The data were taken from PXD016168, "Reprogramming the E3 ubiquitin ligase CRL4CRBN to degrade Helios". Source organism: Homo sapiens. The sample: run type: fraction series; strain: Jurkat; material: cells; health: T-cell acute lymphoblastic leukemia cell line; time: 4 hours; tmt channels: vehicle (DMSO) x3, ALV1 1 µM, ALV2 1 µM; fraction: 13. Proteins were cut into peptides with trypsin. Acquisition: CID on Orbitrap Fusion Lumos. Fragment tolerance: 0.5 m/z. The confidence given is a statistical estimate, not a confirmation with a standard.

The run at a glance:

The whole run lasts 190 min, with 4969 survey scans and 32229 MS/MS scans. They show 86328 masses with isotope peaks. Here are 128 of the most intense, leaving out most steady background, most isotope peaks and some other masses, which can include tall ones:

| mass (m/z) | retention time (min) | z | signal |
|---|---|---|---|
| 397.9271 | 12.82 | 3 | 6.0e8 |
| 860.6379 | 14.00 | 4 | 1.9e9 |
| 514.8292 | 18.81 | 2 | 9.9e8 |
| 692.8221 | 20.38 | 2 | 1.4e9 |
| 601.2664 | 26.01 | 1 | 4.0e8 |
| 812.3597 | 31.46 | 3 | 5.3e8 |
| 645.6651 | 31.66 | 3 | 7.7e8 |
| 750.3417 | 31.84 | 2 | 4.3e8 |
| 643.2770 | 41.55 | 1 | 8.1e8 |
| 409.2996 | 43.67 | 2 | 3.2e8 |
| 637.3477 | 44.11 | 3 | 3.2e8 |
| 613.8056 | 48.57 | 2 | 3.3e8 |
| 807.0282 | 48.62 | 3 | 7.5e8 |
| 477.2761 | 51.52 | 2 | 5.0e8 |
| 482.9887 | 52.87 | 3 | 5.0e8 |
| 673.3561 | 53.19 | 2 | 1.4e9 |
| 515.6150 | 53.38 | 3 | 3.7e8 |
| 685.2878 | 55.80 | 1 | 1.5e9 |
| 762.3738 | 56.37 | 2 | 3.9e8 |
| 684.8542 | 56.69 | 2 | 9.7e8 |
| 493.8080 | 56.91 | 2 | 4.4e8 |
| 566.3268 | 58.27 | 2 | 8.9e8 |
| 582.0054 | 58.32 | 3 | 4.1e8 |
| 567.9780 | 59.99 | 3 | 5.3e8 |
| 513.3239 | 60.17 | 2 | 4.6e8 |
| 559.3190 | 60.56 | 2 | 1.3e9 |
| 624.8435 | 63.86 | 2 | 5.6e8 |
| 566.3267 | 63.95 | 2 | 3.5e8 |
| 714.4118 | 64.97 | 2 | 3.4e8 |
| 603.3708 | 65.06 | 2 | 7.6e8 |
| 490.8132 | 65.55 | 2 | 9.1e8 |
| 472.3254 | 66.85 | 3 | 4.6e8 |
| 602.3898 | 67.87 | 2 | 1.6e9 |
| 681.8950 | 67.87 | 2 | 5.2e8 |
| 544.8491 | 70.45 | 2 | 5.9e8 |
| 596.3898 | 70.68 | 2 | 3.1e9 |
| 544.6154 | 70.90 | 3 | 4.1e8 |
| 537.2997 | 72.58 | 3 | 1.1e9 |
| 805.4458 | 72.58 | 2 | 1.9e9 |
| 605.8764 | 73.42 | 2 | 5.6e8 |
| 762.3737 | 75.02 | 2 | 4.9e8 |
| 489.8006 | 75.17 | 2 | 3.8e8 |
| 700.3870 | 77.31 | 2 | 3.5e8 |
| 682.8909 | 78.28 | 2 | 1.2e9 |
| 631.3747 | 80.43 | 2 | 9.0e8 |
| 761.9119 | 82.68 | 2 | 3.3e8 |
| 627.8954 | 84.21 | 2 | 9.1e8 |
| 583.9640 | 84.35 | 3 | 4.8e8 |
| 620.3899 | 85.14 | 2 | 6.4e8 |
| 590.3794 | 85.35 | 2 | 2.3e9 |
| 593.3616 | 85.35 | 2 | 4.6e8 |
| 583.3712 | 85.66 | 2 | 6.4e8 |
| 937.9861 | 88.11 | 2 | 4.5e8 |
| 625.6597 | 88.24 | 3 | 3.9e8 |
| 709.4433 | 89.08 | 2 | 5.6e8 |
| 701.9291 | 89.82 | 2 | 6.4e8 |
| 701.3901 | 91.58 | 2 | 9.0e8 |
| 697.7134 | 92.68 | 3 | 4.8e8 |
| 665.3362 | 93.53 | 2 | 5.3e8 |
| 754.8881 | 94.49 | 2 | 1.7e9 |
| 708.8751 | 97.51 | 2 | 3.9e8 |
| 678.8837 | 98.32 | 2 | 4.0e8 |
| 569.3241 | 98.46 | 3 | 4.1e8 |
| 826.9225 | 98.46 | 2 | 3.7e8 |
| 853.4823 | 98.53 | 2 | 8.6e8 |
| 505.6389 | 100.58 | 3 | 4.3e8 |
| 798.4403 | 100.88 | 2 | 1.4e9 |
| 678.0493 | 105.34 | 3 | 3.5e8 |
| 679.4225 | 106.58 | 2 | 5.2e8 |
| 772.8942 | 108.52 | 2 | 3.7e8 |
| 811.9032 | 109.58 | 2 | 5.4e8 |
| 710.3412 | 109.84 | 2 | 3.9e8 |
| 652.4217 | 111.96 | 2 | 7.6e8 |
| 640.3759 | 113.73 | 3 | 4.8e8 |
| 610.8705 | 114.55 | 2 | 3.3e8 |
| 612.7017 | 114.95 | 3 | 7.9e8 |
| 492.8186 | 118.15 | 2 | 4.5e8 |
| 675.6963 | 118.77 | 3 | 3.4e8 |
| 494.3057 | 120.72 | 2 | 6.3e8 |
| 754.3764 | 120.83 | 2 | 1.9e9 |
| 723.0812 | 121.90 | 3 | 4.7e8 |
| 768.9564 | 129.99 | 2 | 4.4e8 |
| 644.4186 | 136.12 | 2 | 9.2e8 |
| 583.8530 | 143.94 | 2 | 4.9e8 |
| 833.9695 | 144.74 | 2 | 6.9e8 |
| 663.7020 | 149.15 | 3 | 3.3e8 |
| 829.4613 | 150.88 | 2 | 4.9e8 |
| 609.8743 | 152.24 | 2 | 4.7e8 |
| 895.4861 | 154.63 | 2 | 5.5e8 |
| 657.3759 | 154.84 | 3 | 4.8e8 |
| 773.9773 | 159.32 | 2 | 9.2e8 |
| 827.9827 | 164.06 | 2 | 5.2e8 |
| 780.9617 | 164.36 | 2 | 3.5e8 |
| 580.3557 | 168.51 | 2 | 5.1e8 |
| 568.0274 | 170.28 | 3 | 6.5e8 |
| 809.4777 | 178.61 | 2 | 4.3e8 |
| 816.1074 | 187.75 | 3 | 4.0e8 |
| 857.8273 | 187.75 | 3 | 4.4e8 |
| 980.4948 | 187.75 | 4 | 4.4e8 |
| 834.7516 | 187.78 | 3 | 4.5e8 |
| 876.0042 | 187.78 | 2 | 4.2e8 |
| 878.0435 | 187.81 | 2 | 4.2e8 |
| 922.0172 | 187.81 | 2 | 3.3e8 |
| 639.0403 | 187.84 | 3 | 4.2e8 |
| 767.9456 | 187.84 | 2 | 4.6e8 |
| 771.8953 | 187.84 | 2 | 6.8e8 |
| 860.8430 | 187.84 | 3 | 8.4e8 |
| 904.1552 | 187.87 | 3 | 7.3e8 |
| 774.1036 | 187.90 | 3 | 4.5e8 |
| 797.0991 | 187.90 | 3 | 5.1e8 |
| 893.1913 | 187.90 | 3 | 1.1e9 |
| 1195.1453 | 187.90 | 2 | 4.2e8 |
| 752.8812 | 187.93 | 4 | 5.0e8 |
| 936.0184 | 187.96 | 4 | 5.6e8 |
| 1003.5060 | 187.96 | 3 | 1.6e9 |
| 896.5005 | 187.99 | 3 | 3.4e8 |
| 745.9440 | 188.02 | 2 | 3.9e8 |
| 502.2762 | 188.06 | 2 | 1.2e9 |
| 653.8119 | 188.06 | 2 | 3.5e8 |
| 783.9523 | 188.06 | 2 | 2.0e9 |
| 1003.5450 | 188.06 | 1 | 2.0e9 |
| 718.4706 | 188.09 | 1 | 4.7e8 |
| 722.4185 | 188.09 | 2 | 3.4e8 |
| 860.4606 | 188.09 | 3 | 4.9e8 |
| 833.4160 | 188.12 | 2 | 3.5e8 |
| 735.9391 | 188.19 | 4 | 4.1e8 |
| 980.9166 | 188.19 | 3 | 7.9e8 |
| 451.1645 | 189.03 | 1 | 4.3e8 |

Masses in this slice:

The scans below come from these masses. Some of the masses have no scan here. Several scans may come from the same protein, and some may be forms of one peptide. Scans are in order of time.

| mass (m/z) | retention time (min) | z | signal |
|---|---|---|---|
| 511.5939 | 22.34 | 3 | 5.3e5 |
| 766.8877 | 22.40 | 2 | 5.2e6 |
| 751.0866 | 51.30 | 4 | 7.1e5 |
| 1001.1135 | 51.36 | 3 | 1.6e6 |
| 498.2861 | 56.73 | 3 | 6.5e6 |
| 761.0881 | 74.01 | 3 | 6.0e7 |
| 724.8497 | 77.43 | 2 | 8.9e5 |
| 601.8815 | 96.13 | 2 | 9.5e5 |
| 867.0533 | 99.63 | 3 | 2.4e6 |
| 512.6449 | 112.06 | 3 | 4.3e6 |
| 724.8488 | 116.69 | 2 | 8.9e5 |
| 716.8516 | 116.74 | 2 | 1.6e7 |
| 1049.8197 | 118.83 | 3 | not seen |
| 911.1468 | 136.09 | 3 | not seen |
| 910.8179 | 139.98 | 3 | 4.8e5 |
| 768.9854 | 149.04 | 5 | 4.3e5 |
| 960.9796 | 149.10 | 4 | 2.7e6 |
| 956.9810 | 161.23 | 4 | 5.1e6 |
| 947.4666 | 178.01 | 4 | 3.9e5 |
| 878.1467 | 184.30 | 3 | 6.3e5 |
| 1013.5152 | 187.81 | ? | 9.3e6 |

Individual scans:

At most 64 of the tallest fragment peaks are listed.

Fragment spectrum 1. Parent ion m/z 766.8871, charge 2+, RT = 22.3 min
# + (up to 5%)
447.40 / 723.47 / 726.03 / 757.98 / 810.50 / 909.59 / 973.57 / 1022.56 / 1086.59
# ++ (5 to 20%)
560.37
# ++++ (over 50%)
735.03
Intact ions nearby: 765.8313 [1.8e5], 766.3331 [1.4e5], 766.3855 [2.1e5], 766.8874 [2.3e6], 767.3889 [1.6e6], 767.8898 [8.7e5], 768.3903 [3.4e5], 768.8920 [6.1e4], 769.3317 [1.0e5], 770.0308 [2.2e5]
Peptide matches: {"[TMT6plex]-GSADYSM[Oxidation]EAK[TMT6plex]": 0.90}
Matched peaks:
447.40: y_2 +AK[TMT6plex]
973.57: y_6
560.37: b_4
1086.59: b_8
757.98: prec-H2O²⁺

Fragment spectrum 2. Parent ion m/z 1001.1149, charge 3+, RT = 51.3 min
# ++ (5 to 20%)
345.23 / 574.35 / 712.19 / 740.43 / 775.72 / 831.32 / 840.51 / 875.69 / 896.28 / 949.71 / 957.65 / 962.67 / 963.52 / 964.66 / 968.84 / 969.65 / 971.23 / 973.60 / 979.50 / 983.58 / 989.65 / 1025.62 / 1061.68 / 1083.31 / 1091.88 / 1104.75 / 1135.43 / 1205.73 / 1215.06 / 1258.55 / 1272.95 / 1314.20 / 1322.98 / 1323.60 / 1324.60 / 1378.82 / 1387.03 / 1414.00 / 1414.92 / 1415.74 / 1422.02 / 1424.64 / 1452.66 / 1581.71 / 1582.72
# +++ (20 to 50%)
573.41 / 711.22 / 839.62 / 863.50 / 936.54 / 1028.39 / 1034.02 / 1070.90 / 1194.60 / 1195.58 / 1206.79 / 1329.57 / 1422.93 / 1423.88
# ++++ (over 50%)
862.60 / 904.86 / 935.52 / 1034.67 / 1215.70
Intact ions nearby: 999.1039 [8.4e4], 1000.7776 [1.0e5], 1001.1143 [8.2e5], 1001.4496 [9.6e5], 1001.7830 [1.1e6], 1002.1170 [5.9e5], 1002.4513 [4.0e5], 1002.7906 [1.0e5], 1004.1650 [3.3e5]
Peptide matches: {"[TMT6plex]-DLDC[Carbamidomethyl]SDGSDEEEC[Carbamidomethyl]RIEPC[Carbamidomethyl]TQK[TMT6plex]": 0.99}
Matched peaks:
862.60: y_5
1104.75: y_7 +IE
711.22: y_9²⁺ +C[Carbamidomethyl]R
775.72: y_10²⁺ +E
904.86: y_12²⁺ +EE
1034.02: y_15²⁺ +GSD
1091.88: y_16²⁺ +D
1135.43: y_17²⁺ +S
1215.06: y_18²⁺ +C[Carbamidomethyl]
1272.95: y_19²⁺ +D
345.23: b_1 +[TMT6plex]-D
573.41: b_3 +LD
935.52: b_6 +C[Carbamidomethyl]SD
1194.60: b_9 +GSD
1323.60: b_10 +E
1452.66: b_11 +E
1581.71: b_12 +E
949.71: b_14²⁺ +C[Carbamidomethyl]R
1070.90: b_16²⁺ +IE
973.60: y_6-H2O
574.35: b_3+i
863.50: y_5+i
936.54: b_6+i
1195.58: b_9+i
1324.60: b_10+i
1582.72: b_12+i

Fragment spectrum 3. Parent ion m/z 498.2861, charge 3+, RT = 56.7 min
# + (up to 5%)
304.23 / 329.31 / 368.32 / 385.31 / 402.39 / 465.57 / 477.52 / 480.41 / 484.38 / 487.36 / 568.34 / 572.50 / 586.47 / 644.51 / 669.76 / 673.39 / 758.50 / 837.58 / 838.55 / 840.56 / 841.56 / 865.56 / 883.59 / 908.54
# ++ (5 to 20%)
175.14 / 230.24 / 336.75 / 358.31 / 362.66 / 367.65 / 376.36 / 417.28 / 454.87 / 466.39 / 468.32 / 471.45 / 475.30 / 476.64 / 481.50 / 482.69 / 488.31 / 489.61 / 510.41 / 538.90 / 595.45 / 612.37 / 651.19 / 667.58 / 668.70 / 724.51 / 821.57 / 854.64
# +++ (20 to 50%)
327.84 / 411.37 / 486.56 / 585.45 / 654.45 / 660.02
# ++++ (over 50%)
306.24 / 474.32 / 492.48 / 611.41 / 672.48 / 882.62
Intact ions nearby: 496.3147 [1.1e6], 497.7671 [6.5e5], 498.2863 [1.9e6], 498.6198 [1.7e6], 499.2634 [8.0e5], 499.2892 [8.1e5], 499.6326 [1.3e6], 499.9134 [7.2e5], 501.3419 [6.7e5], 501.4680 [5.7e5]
Peptide matches: {"[TMT6plex]-QLNSPLHGLER": 0.99}
Matched peaks:
175.14: y_1 +R
304.23: y_2 +E
417.28: y_3 +L
474.32: y_4 +G
611.41: y_5 +H
306.24: y_5²⁺
724.51: y_6 +L
362.66: y_6²⁺
821.57: y_7 +P
411.37: y_7²⁺
908.54: y_8 +S
454.87: y_8²⁺
358.31: b_1 +[TMT6plex]-Q
471.45: b_2 +L
585.45: b_3 +N
672.48: b_4 +S
336.75: b_4²⁺
385.31: b_5²⁺ +P
882.62: b_6 +L
510.41: b_7²⁺ +H
538.90: b_8²⁺ +G
595.45: b_9²⁺ +L
660.02: b_10²⁺ +E
654.45: b_4-H2O
376.36: b_5-H2O²⁺
865.56: b_6-NH3
644.51: a_4
492.48: prec-H2O³⁺
475.30: y_4+i
612.37: y_5+i
673.39: b_4+i
883.59: b_6+i

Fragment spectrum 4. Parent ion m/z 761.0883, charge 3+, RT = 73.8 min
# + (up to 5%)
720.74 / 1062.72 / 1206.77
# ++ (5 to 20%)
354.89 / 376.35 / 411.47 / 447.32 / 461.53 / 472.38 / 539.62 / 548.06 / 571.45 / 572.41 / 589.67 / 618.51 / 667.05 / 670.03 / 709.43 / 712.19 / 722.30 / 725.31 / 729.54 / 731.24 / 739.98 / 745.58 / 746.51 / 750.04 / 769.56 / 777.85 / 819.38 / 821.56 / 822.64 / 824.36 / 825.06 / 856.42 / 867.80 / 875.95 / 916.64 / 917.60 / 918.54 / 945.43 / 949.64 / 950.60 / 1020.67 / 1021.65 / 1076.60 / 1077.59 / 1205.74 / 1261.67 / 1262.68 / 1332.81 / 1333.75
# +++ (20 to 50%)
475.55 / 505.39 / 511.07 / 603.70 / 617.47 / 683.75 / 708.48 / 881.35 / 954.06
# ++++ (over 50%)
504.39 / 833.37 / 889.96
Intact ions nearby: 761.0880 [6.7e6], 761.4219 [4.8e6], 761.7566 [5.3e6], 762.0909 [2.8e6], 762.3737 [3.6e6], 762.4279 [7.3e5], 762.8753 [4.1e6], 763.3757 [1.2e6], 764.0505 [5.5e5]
Peptide matches: {"[TMT6plex]-EIVHIQAGQC[Carbamidomethyl]GNQIGAK[TMT6plex]": 0.50, "[TMT6plex]-EIVHLQAGQC[Carbamidomethyl]GNQIGAK[TMT6plex]": 0.50}
Matched peaks for the first candidate:
376.35: y_1 +K[TMT6plex]
447.32: y_2 +A
504.39: y_3 +G
617.47: y_4 +I
745.58: y_5 +Q
916.64: y_7 +GN
1076.60: y_8 +C[Carbamidomethyl]
1261.67: y_10 +GQ
1332.81: y_11 +A
667.05: y_11²⁺
731.24: y_12²⁺ +Q
856.42: y_14²⁺ +HI
472.38: b_2 +[TMT6plex]-EI
571.45: b_3 +V
708.48: b_4 +H
354.89: b_4²⁺
821.56: b_5 +I
411.47: b_5²⁺
949.64: b_6 +Q
475.55: b_6²⁺
1020.67: b_7 +A
511.07: b_7²⁺
1077.59: b_8 +G
539.62: b_8²⁺
1205.74: b_9 +Q
603.70: b_9²⁺
683.75: b_10²⁺ +C[Carbamidomethyl]
712.19: b_11²⁺ +G
833.37: b_13²⁺ +NQ
889.96: b_14²⁺ +I
505.39: y_3+i
572.41: b_3+i
618.51: y_4+i
709.43: b_4+i
822.64: b_5+i
1021.65: b_7+i
1206.77: b_9+i

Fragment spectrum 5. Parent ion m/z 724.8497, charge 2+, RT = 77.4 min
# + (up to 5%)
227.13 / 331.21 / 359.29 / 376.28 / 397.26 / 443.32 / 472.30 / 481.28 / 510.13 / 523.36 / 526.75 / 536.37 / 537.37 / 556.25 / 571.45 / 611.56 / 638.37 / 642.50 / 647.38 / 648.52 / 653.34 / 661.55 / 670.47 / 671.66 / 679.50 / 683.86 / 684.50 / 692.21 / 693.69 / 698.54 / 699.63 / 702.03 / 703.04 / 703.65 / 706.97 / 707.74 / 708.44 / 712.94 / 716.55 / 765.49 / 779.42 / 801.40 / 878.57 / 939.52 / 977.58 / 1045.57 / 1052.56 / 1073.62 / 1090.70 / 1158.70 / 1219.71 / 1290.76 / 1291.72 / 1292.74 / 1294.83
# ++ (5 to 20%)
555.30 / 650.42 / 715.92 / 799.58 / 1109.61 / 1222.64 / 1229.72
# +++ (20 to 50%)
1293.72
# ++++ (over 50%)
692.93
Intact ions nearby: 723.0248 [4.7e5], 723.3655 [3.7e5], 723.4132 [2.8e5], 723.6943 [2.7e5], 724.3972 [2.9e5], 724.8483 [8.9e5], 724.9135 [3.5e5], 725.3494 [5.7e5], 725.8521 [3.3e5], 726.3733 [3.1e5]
Peptide matches: {"[TMT6plex]-EM[Oxidation]AAMC[Carbamidomethyl]LGLAH": 0.95}
Matched peaks:
227.13: y_2 +AH
397.26: y_4 +GL
670.47: y_6 +C[Carbamidomethyl]L
472.30: y_9²⁺ +AAM
1090.70: y_10 +M[Oxidation]
359.29: b_1 +[TMT6plex]-E
648.52: b_4 +M[Oxidation]AA
779.42: b_5 +M
939.52: b_6 +C[Carbamidomethyl]
1052.56: b_7 +L
1109.61: b_8 +G
1222.64: b_9 +L
1293.72: b_10 +A
715.92: prec-H2O²⁺
671.66: y_6+i
1294.83: b_10+i

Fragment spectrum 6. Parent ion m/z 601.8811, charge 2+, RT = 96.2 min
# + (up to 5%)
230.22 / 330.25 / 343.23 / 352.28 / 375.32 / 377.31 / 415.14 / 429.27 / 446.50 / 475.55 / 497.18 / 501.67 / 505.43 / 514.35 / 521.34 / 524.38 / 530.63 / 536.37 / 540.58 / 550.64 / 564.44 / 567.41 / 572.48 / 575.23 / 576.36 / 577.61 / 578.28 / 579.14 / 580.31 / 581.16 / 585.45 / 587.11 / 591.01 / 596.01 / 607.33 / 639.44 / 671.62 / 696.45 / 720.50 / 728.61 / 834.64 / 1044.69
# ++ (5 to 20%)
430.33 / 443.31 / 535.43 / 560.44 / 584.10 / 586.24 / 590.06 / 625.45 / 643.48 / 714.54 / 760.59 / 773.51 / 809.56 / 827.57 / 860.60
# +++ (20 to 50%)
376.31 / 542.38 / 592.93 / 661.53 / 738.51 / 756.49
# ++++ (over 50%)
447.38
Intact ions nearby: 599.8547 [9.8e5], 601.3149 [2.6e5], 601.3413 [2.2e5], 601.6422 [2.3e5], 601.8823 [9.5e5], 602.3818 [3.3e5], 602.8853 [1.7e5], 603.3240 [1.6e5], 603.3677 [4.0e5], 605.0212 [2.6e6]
Peptide matches: none found

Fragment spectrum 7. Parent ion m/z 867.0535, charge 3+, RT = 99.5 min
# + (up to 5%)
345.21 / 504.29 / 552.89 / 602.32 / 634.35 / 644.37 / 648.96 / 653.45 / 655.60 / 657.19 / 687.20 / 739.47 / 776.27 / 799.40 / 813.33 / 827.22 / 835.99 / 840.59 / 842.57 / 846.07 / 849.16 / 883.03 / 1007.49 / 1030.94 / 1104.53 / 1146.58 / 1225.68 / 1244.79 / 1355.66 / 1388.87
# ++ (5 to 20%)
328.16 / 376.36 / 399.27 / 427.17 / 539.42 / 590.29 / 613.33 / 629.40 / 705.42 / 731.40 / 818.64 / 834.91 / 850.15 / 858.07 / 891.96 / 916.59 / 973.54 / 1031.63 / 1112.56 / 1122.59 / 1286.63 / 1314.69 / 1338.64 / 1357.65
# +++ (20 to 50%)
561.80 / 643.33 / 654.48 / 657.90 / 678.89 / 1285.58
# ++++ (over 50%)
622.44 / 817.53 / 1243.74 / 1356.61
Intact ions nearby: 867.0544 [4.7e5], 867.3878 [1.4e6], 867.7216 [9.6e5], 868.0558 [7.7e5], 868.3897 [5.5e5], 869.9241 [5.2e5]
Peptide matches: {"[TMT6plex]-DQEEEM[Oxidation]DYAPDDVYDYK[TMT6plex]": 0.99}
Matched peaks:
376.36: y_1 +K[TMT6plex]
539.42: y_2 +Y
654.48: y_3 +D
817.53: y_4 +Y
916.59: y_5 +V
1031.63: y_6 +D
1146.58: y_7 +D
1243.74: y_8 +P
622.44: y_8²⁺
1314.69: y_9 +A
657.90: y_9²⁺
739.47: y_10²⁺ +Y
345.21: b_1 +[TMT6plex]-D
602.32: b_3 +QE
731.40: b_4 +E
1007.49: b_6 +EM[Oxidation]
1122.59: b_7 +D
561.80: b_7²⁺
1285.58: b_8 +Y
643.33: b_8²⁺
1356.61: b_9 +A
678.89: b_9²⁺
891.96: b_13²⁺
973.54: b_14²⁺ +Y
1030.94: b_15²⁺ +D
1112.56: b_16²⁺ +Y
799.40: y_4-H2O
1225.68: y_8-H2O
613.33: y_8-H2O²⁺
1104.53: b_7-H2O
634.35: b_8-H2O²⁺
1338.64: b_9-H2O
883.03: b_13-H2O²⁺
655.60: y_3+i
818.64: y_4+i
1244.79: y_8+i
1286.63: b_8+i
1357.65: b_9+i

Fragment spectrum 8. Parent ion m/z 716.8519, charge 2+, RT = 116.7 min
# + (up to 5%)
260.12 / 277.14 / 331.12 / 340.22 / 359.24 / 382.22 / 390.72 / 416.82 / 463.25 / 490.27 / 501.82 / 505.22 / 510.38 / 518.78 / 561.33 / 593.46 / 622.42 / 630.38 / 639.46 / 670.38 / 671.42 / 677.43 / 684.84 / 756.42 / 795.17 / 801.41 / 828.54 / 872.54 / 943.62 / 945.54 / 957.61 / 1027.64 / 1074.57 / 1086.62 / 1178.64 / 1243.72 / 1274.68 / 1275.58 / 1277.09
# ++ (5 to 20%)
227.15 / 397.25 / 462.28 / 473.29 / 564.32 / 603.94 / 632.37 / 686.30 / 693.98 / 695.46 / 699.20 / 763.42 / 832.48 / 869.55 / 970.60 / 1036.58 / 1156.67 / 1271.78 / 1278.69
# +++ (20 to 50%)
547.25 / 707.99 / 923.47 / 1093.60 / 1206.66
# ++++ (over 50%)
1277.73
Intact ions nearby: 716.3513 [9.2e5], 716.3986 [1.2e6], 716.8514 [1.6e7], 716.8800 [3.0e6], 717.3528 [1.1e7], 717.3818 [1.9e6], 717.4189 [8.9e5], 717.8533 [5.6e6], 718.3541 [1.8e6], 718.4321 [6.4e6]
Against scan 5, this peptide measures about 16.00 Da lighter. The peaks in common include scan 5's b_1, y_2, y_4 and y_6. Shifted by that mass: that scan's b_4 to 632.37, b_5 to 763.42, b_6 to 923.47, b_7 to 1036.58, b_8 to 1093.60.
Peptide matches: {"[TMT6plex]-EMAAMC[Carbamidomethyl]LGLAH": 0.99}
Matched peaks:
227.15: y_2 +AH
340.22: y_3 +L
397.25: y_4 +G
510.38: y_5 +L
670.38: y_6 +C[Carbamidomethyl]
801.41: y_7 +M
872.54: y_8 +A
943.62: y_9 +A
1074.57: y_10 +M
359.24: b_1 +[TMT6plex]-E
490.27: b_2 +M
561.33: b_3 +A
632.37: b_4 +A
763.42: b_5 +M
923.47: b_6 +C[Carbamidomethyl]
1036.58: b_7 +L
1093.60: b_8 +G
1206.66: b_9 +L
1277.73: b_10 +A
473.29: b_2-NH3
462.28: a_2
1178.64: a_9
707.99: prec-H2O²⁺
1278.69: b_10+i

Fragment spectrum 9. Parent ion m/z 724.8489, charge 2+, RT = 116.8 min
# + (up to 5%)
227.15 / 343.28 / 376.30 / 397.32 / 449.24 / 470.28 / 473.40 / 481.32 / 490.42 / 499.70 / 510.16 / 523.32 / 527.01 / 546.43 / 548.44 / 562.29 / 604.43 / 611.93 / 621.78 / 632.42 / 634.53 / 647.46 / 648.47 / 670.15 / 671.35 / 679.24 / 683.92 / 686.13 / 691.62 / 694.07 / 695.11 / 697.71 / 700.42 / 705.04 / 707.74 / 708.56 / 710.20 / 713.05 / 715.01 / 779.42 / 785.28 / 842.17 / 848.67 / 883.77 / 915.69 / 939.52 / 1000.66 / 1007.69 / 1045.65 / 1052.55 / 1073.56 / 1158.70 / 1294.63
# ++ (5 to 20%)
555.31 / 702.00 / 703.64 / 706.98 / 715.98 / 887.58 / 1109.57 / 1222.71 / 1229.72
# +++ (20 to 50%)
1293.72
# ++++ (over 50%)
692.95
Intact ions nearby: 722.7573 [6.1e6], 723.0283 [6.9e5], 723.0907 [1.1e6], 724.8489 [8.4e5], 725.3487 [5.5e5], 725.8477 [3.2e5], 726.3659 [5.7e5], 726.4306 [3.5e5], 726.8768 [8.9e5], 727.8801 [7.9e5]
Same precursor as scan 5, but 39 min later. A modification may sit on another residue here, which would move the fragments between the two sites. Shared peaks include scan 5's b_5, b_6, b_7, b_8, b_9, b_10, y_2 and y_4.
Peptide matches: {"[TMT6plex]-EMAAM[Oxidation]C[Carbamidomethyl]LGLAH": 0.85, "[TMT6plex]-EM[Oxidation]AAMC[Carbamidomethyl]LGLAH": 0.10}
Matched peaks for the first candidate:
227.15: y_2 +AH
397.32: y_4 +GL
632.42: b_4
779.42: b_5 +M[Oxidation]
939.52: b_6 +C[Carbamidomethyl]
1052.55: b_7 +L
1109.57: b_8 +G
1222.71: b_9 +L
1293.72: b_10 +A
715.98: prec-H2O²⁺
1294.63: b_10+i

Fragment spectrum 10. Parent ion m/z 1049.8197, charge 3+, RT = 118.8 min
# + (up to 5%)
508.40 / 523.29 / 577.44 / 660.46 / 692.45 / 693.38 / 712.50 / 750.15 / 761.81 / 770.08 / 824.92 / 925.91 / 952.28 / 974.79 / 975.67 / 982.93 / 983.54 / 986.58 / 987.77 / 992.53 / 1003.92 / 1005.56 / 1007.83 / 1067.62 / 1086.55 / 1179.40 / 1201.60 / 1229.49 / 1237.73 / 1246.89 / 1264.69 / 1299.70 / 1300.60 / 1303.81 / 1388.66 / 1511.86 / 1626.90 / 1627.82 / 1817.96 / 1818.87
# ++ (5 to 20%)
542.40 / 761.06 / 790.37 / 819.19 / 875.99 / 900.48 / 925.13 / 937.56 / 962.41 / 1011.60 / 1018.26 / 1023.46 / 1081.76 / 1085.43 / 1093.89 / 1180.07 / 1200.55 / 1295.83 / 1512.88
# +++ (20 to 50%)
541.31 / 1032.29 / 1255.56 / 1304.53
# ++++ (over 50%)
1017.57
Peptide matches: {"[TMT6plex]-YDS[Phospho]DGDK[TMT6plex]SDDLVVDVSNEDPATPR": 0.98}
Matched peaks:
541.31: y_5
986.58: y_9
1200.55: y_11 +DV
1299.70: y_12 +V
1511.86: y_14 +LV
1626.90: y_15 +D
1093.89: y_18²⁺ +K[TMT6plex]SD
1180.07: y_20²⁺ +GD
508.40: b_2 +[TMT6plex]-YD
790.37: b_4 +S[Phospho]D
962.41: b_6 +GD
660.46: b_7²⁺ +K[TMT6plex]
925.13: b_12²⁺
1032.29: b_14²⁺ +VD
1081.76: b_15²⁺ +V
1304.53: b_19²⁺
523.29: y_5-H2O
1067.62: y_10-H2O
577.44: b_3-H3PO4
692.45: b_4-H3PO4
712.50: b_9-H3PO4²⁺
770.08: b_10-H3PO4²⁺
875.99: b_12-H3PO4²⁺
982.93: b_14-H3PO4²⁺
1255.56: b_19-H3PO4²⁺
1303.81: b_20-H3PO4²⁺
1017.57: prec-H3PO4³⁺
542.40: y_5+i
693.38: b_4-H3PO4+i
1201.60: y_11+i
1300.60: y_12+i
1627.82: y_15+i

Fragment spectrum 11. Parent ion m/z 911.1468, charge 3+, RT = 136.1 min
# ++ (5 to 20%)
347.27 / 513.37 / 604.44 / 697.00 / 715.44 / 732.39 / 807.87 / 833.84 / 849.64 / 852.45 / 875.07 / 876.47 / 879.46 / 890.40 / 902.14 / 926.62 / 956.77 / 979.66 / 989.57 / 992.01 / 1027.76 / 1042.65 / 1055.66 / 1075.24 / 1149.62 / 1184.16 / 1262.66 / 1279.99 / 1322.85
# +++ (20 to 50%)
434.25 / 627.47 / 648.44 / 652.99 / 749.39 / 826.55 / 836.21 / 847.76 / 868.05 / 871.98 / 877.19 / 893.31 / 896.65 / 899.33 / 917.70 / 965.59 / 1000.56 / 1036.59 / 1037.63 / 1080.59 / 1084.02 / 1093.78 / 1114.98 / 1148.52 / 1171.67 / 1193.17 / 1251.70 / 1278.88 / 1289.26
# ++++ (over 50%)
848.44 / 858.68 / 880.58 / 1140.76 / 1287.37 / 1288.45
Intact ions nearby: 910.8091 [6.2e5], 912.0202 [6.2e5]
Peptide matches: {"[TMT6plex]-GLINPQLQGTASNQTVMTTISN[Deamidated]GR": 0.90}
Matched peaks:
347.27: y_3 +N[Deamidated]GR
434.25: y_4 +S
648.44: y_6 +TI
749.39: y_7 +T
880.58: y_8 +M
979.66: y_9 +V
1080.59: y_10 +T
513.37: b_3 +[TMT6plex]-GLI
627.47: b_4 +N
852.45: b_6 +PQ
965.59: b_7 +L
1093.78: b_8 +Q
1251.70: b_10 +GT
1322.85: b_11 +A
826.55: b_14²⁺ +SNQ
877.19: b_15²⁺ +T
926.62: b_16²⁺ +V
992.01: b_17²⁺ +M
1042.65: b_18²⁺ +T
1193.17: b_21²⁺ +TIS
868.05: b_15-H2O²⁺
917.70: b_16-H2O²⁺
1140.76: b_20-H2O²⁺

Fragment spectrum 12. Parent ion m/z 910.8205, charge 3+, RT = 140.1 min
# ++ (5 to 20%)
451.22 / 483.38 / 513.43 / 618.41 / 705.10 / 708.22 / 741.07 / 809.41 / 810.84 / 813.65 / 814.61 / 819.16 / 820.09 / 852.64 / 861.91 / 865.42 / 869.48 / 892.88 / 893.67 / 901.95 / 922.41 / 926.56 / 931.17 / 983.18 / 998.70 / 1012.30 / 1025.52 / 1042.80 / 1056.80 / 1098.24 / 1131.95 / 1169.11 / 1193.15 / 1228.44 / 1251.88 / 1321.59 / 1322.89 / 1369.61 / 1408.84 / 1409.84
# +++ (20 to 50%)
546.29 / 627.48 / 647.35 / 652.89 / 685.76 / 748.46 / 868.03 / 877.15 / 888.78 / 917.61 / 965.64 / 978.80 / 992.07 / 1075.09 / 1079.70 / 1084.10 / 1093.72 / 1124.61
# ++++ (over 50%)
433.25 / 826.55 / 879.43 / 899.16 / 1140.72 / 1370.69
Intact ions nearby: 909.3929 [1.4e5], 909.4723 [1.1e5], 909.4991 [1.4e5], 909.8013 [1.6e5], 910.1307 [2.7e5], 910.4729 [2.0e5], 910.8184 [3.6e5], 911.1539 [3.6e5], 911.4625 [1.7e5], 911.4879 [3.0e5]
Relative to scan 11, the neutral mass is about 0.98 Da lighter. Shared peaks include scan 11's b_10, b_11, b_14²⁺, b_15²⁺, b_16²⁺, b_17²⁺, b_18²⁺ and b_21²⁺.
Peptide matches: {"[TMT6plex]-GLINPQLQGTASNQTVMTTISNGR": 0.99}
Matched peaks:
433.25: y_4
546.29: y_5 +I
647.35: y_6 +T
748.46: y_7 +T
879.43: y_8 +M
1079.70: y_10 +TV
1321.59: y_12 +NQ
1408.84: y_13 +S
705.10: y_13²⁺
513.43: b_3 +[TMT6plex]-GLI
627.48: b_4 +N
852.64: b_6 +PQ
965.64: b_7 +L
1093.72: b_8 +Q
1251.88: b_10 +GT
1322.89: b_11 +A
826.55: b_14²⁺ +SNQ
877.15: b_15²⁺ +T
926.56: b_16²⁺ +V
992.07: b_17²⁺ +M
1042.80: b_18²⁺ +T
1193.15: b_21²⁺ +TIS
868.03: b_15-H2O²⁺
917.61: b_16-H2O²⁺
983.18: b_17-H2O²⁺
1084.10: b_19-H2O²⁺
1140.72: b_20-H2O²⁺

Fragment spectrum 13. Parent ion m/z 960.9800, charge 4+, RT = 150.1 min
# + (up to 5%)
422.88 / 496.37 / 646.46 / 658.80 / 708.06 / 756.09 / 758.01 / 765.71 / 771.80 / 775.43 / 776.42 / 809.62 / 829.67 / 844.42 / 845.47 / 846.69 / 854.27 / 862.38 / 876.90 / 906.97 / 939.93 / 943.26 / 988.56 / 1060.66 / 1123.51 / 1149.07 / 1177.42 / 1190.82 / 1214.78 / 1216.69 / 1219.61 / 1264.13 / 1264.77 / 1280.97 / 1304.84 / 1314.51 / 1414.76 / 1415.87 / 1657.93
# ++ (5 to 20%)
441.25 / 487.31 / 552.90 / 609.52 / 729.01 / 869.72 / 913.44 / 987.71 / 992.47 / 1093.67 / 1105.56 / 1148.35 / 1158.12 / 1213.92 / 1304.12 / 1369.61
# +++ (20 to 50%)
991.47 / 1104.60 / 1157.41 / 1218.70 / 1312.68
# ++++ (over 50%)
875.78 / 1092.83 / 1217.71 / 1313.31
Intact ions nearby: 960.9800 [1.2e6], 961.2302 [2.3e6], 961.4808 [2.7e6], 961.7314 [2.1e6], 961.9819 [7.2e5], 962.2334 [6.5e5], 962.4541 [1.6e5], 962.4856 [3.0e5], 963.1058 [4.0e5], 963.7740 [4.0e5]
Peptide matches: {"[TMT6plex]-ETGEESEIIPTLEPLPPHEVPGHQSVFM[Oxidation]NEPR": 0.99}
Matched peaks:
708.06: y_12²⁺
987.71: y_17²⁺
1092.83: y_19²⁺ +PL
729.01: y_19³⁺
1157.41: y_20²⁺ +E
1213.92: y_21²⁺ +L
1312.68: y_23²⁺ +PT
875.78: y_23³⁺
1369.61: y_24²⁺ +I
913.44: y_24³⁺
646.46: b_4
775.43: b_5 +E
862.38: b_6 +S
991.47: b_7 +E
1104.60: b_8 +I
552.90: b_8²⁺
1217.71: b_9 +I
1657.93: b_13
1148.35: y_20-H2O²⁺
869.72: y_23-H2O³⁺
844.42: b_6-H2O
776.42: b_5+i
845.47: b_6-H2O+i
992.47: b_7+i
1218.70: b_9+i

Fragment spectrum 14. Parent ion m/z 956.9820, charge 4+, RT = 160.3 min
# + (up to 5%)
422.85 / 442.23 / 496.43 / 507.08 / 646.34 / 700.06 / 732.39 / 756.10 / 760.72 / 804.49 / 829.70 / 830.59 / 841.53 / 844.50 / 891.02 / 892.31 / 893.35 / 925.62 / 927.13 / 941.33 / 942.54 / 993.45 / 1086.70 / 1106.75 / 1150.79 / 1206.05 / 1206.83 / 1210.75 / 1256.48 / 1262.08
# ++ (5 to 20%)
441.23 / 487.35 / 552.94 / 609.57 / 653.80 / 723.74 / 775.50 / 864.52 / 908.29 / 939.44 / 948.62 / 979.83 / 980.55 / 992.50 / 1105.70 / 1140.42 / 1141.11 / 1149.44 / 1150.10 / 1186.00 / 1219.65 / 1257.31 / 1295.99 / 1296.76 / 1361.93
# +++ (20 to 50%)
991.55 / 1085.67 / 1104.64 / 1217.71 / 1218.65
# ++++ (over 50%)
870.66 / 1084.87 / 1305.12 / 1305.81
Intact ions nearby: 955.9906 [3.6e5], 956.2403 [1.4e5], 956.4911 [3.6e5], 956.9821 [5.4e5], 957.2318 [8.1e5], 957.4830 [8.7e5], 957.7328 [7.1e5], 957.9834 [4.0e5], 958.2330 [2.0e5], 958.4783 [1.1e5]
Compared with scan 13, this peptide measures about 15.99 Da lighter. The peaks in common include scan 13's b_7, b_8, b_8²⁺ and b_9. Shifted by that mass, divided by the ion's charge: that scan's y_17²⁺ to 979.83, y_19²⁺ to 1084.87, y_19³⁺ to 723.74, y_20²⁺ to 1149.44, y_23²⁺ to 1305.12.
Peptide matches: {"[TMT6plex]-ETGEESEIIPTLEPLPPHEVPGHQSVFMNEPR": 0.90}
Matched peaks:
979.83: y_17²⁺
1084.87: y_19²⁺ +PL
723.74: y_19³⁺
1149.44: y_20²⁺ +E
1305.12: y_23²⁺ +PTL
908.29: y_24³⁺ +I
991.55: b_7
1104.64: b_8 +I
552.94: b_8²⁺
1217.71: b_9 +I
1140.42: y_20-H2O²⁺
844.50: b_6-H2O
864.52: y_23-H2O³⁺ or y_23-NH3³⁺
992.50: b_7+i
1105.70: b_8+i
1218.65: b_9+i

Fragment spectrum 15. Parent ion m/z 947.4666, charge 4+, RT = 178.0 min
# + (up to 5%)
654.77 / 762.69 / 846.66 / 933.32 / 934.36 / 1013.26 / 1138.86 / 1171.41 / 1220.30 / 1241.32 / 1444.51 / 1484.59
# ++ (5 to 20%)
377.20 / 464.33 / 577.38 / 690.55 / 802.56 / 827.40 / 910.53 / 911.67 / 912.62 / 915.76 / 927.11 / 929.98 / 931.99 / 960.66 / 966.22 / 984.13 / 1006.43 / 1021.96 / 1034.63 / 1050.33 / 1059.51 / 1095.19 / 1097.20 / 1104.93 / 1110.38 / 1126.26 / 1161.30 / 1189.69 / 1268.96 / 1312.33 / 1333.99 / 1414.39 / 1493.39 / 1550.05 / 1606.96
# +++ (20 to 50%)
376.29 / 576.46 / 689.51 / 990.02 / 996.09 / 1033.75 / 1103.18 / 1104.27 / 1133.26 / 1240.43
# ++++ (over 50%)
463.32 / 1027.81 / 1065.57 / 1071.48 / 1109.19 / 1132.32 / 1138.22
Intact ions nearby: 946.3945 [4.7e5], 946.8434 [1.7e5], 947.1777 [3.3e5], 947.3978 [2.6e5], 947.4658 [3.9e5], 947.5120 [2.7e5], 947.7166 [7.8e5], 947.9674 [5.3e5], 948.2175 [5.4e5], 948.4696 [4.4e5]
Peptide matches: {"[TMT6plex]-EAESC[Carbamidomethyl]DC[Carbamidomethyl]LQGFQ[Deamidated]LTHSLGGGTGSGM[Oxidation]GTLLISK[TMT6plex]": 0.35, "[TMT6plex]-EAESC[Carbamidomethyl]DC[Carbamidomethyl]LQ[Deamidated]GFQLTHSLGGGTGSGM[Oxidation]GTLLISK[TMT6plex]": 0.30, "[TMT6plex]-EAESC[Carbamidomethyl]DC[Carbamidomethyl]LQ[Deamidated]GFQLTHSLGGGTGSGM[Oxidation]GTLLLSK[TMT6plex]": 0.15, "something else": 0.20}
Matched peaks for the first candidate:
376.29: y_1 +K[TMT6plex]
463.32: y_2 +S
576.46: y_3 +I
689.51: y_4 +L
802.56: y_5 +L
960.66: y_7 +GT
762.69: y_14²⁺
1132.32: b_18²⁺
1161.30: b_19²⁺ +G
1189.69: b_20²⁺ +G
1240.43: b_21²⁺ +T
1268.96: b_22²⁺ +G
1312.33: b_23²⁺ +S
1414.39: b_25²⁺ +GM[Oxidation]
1493.39: b_27²⁺ +GT
1550.05: b_28²⁺ +L
1095.19: b_17-H2O²⁺
377.20: y_1+i
464.33: y_2+i
577.38: y_3+i
690.55: y_4+i

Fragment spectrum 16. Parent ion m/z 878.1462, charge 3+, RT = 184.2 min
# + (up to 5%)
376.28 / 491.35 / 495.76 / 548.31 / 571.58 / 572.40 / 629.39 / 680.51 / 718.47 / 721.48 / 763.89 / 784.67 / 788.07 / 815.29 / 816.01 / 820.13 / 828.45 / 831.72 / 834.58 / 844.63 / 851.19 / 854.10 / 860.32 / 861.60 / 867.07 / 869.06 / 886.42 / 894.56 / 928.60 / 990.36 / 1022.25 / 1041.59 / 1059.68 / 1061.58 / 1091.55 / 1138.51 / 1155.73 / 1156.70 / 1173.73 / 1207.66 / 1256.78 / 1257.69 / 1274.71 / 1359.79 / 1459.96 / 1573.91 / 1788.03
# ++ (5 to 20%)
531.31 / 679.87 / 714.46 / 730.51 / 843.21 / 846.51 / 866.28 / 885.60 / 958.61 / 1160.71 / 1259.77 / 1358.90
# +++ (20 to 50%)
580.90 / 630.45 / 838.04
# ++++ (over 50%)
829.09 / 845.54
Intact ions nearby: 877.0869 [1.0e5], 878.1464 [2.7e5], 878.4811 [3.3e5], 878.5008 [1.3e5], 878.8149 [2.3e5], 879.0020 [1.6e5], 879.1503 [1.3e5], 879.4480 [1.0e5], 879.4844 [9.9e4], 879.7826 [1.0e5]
Peptide matches: {"[TMT6plex]-INN[Deamidated]AAFEAVVVTNTIPQEDK[TMT6plex]": 0.50, "[TMT6plex]-IN[Deamidated]NAAFEAVVVTNTIPQEDK[TMT6plex]": 0.45}
Matched peaks for the first candidate:
376.28: y_1 +K[TMT6plex]
491.35: y_2 +D
845.54: y_5 +PQE
958.61: y_6 +I
1059.68: y_7 +T
1173.73: y_8 +N
1274.71: y_9 +T
572.40: b_3 +[TMT6plex]-INN[Deamidated]
714.46: b_5 +AA
861.60: b_6 +F
1061.58: b_8 +EA
1160.71: b_9 +V
580.90: b_9²⁺
1259.77: b_10 +V
630.45: b_10²⁺
1358.90: b_11 +V
679.87: b_11²⁺
1459.96: b_12 +T
1573.91: b_13 +N
838.04: b_14²⁺ +T
1788.03: b_15 +I
894.56: b_15²⁺
1041.59: y_7-H2O
1155.73: y_8-H2O
1256.78: y_9-H2O
1257.69: y_9-NH3
1022.25: y_17-H2O²⁺
721.48: b_12-H2O²⁺
829.09: b_14-H2O²⁺
885.60: b_15-H2O²⁺
730.51: b_12²⁺ or y_4-H2O
846.51: y_5+i
1359.79: b_11+i

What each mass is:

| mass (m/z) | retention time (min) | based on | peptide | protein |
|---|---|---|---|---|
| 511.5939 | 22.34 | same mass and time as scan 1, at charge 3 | [TMT6plex]-GSADYSM[Oxidation]EAK[TMT6plex] | TLE3 |
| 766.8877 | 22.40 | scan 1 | [TMT6plex]-GSADYSM[Oxidation]EAK[TMT6plex] | TLE3 |
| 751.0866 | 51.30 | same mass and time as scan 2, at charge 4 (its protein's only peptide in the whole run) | [TMT6plex]-DLDC[Carbamidomethyl]SDGSDEEEC[Carbamidomethyl]RIEPC[Carbamidomethyl]TQK[TMT6plex] | CD320 (rests on one peptide) |
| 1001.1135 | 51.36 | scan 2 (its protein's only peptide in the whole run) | [TMT6plex]-DLDC[Carbamidomethyl]SDGSDEEEC[Carbamidomethyl]RIEPC[Carbamidomethyl]TQK[TMT6plex] | CD320 (rests on one peptide) |
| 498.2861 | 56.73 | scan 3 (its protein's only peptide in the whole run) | [TMT6plex]-QLNSPLHGLER | LCMT2 (rests on one peptide) |
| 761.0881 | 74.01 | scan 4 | [TMT6plex]-EIVHIQAGQC[Carbamidomethyl]GNQIGAK[TMT6plex] (I or L uncertain) | TUBB (or a close relative) |
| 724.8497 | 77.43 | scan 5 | [TMT6plex]-EM[Oxidation]AAMC[Carbamidomethyl]LGLAH | NOP58 |
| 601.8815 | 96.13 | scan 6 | unknown | - |
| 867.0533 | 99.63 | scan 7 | [TMT6plex]-DQEEEM[Oxidation]DYAPDDVYDYK[TMT6plex] | PAF1 |
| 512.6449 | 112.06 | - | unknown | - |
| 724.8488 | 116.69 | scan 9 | [TMT6plex]-EMAAM[Oxidation]C[Carbamidomethyl]LGLAH (site uncertain) | NOP58 |
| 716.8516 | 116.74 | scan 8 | [TMT6plex]-EMAAMC[Carbamidomethyl]LGLAH | NOP58 |
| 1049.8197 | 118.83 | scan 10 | [TMT6plex]-YDS[Phospho]DGDK[TMT6plex]SDDLVVDVSNEDPATPR | TLE3 |
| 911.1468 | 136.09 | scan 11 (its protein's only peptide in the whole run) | [TMT6plex]-GLINPQLQGTASNQTVMTTISN[Deamidated]GR | NABP1 (rests on one peptide) |
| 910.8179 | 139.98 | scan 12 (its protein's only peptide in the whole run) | [TMT6plex]-GLINPQLQGTASNQTVMTTISNGR | NABP1 (rests on one peptide) |
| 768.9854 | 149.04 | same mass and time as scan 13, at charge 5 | [TMT6plex]-ETGEESEIIPTLEPLPPHEVPGHQSVFM[Oxidation]NEPR | CPSF2 |
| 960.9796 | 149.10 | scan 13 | [TMT6plex]-ETGEESEIIPTLEPLPPHEVPGHQSVFM[Oxidation]NEPR | CPSF2 |
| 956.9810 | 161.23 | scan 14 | [TMT6plex]-ETGEESEIIPTLEPLPPHEVPGHQSVFMNEPR | CPSF2 |
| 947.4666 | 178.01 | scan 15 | [TMT6plex]-EAESC[Carbamidomethyl]DC[Carbamidomethyl]LQGFQ[Deamidated]LTHSLGGGTGSGM[Oxidation]GTLLISK[TMT6plex] (only a guess) | TUBB (or a close relative), if the peptide is right |
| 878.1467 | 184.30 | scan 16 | [TMT6plex]-INN[Deamidated]AAFEAVVVTNTIPQEDK[TMT6plex] (site uncertain) | PRPS2 |
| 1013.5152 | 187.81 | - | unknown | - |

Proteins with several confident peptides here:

- Scans 1 and 10: 2 peptides of Transducin-like enhancer protein 3 (TLE3, Q04726). These scans cover residues 216-225 and 238-261 of its 772 residues.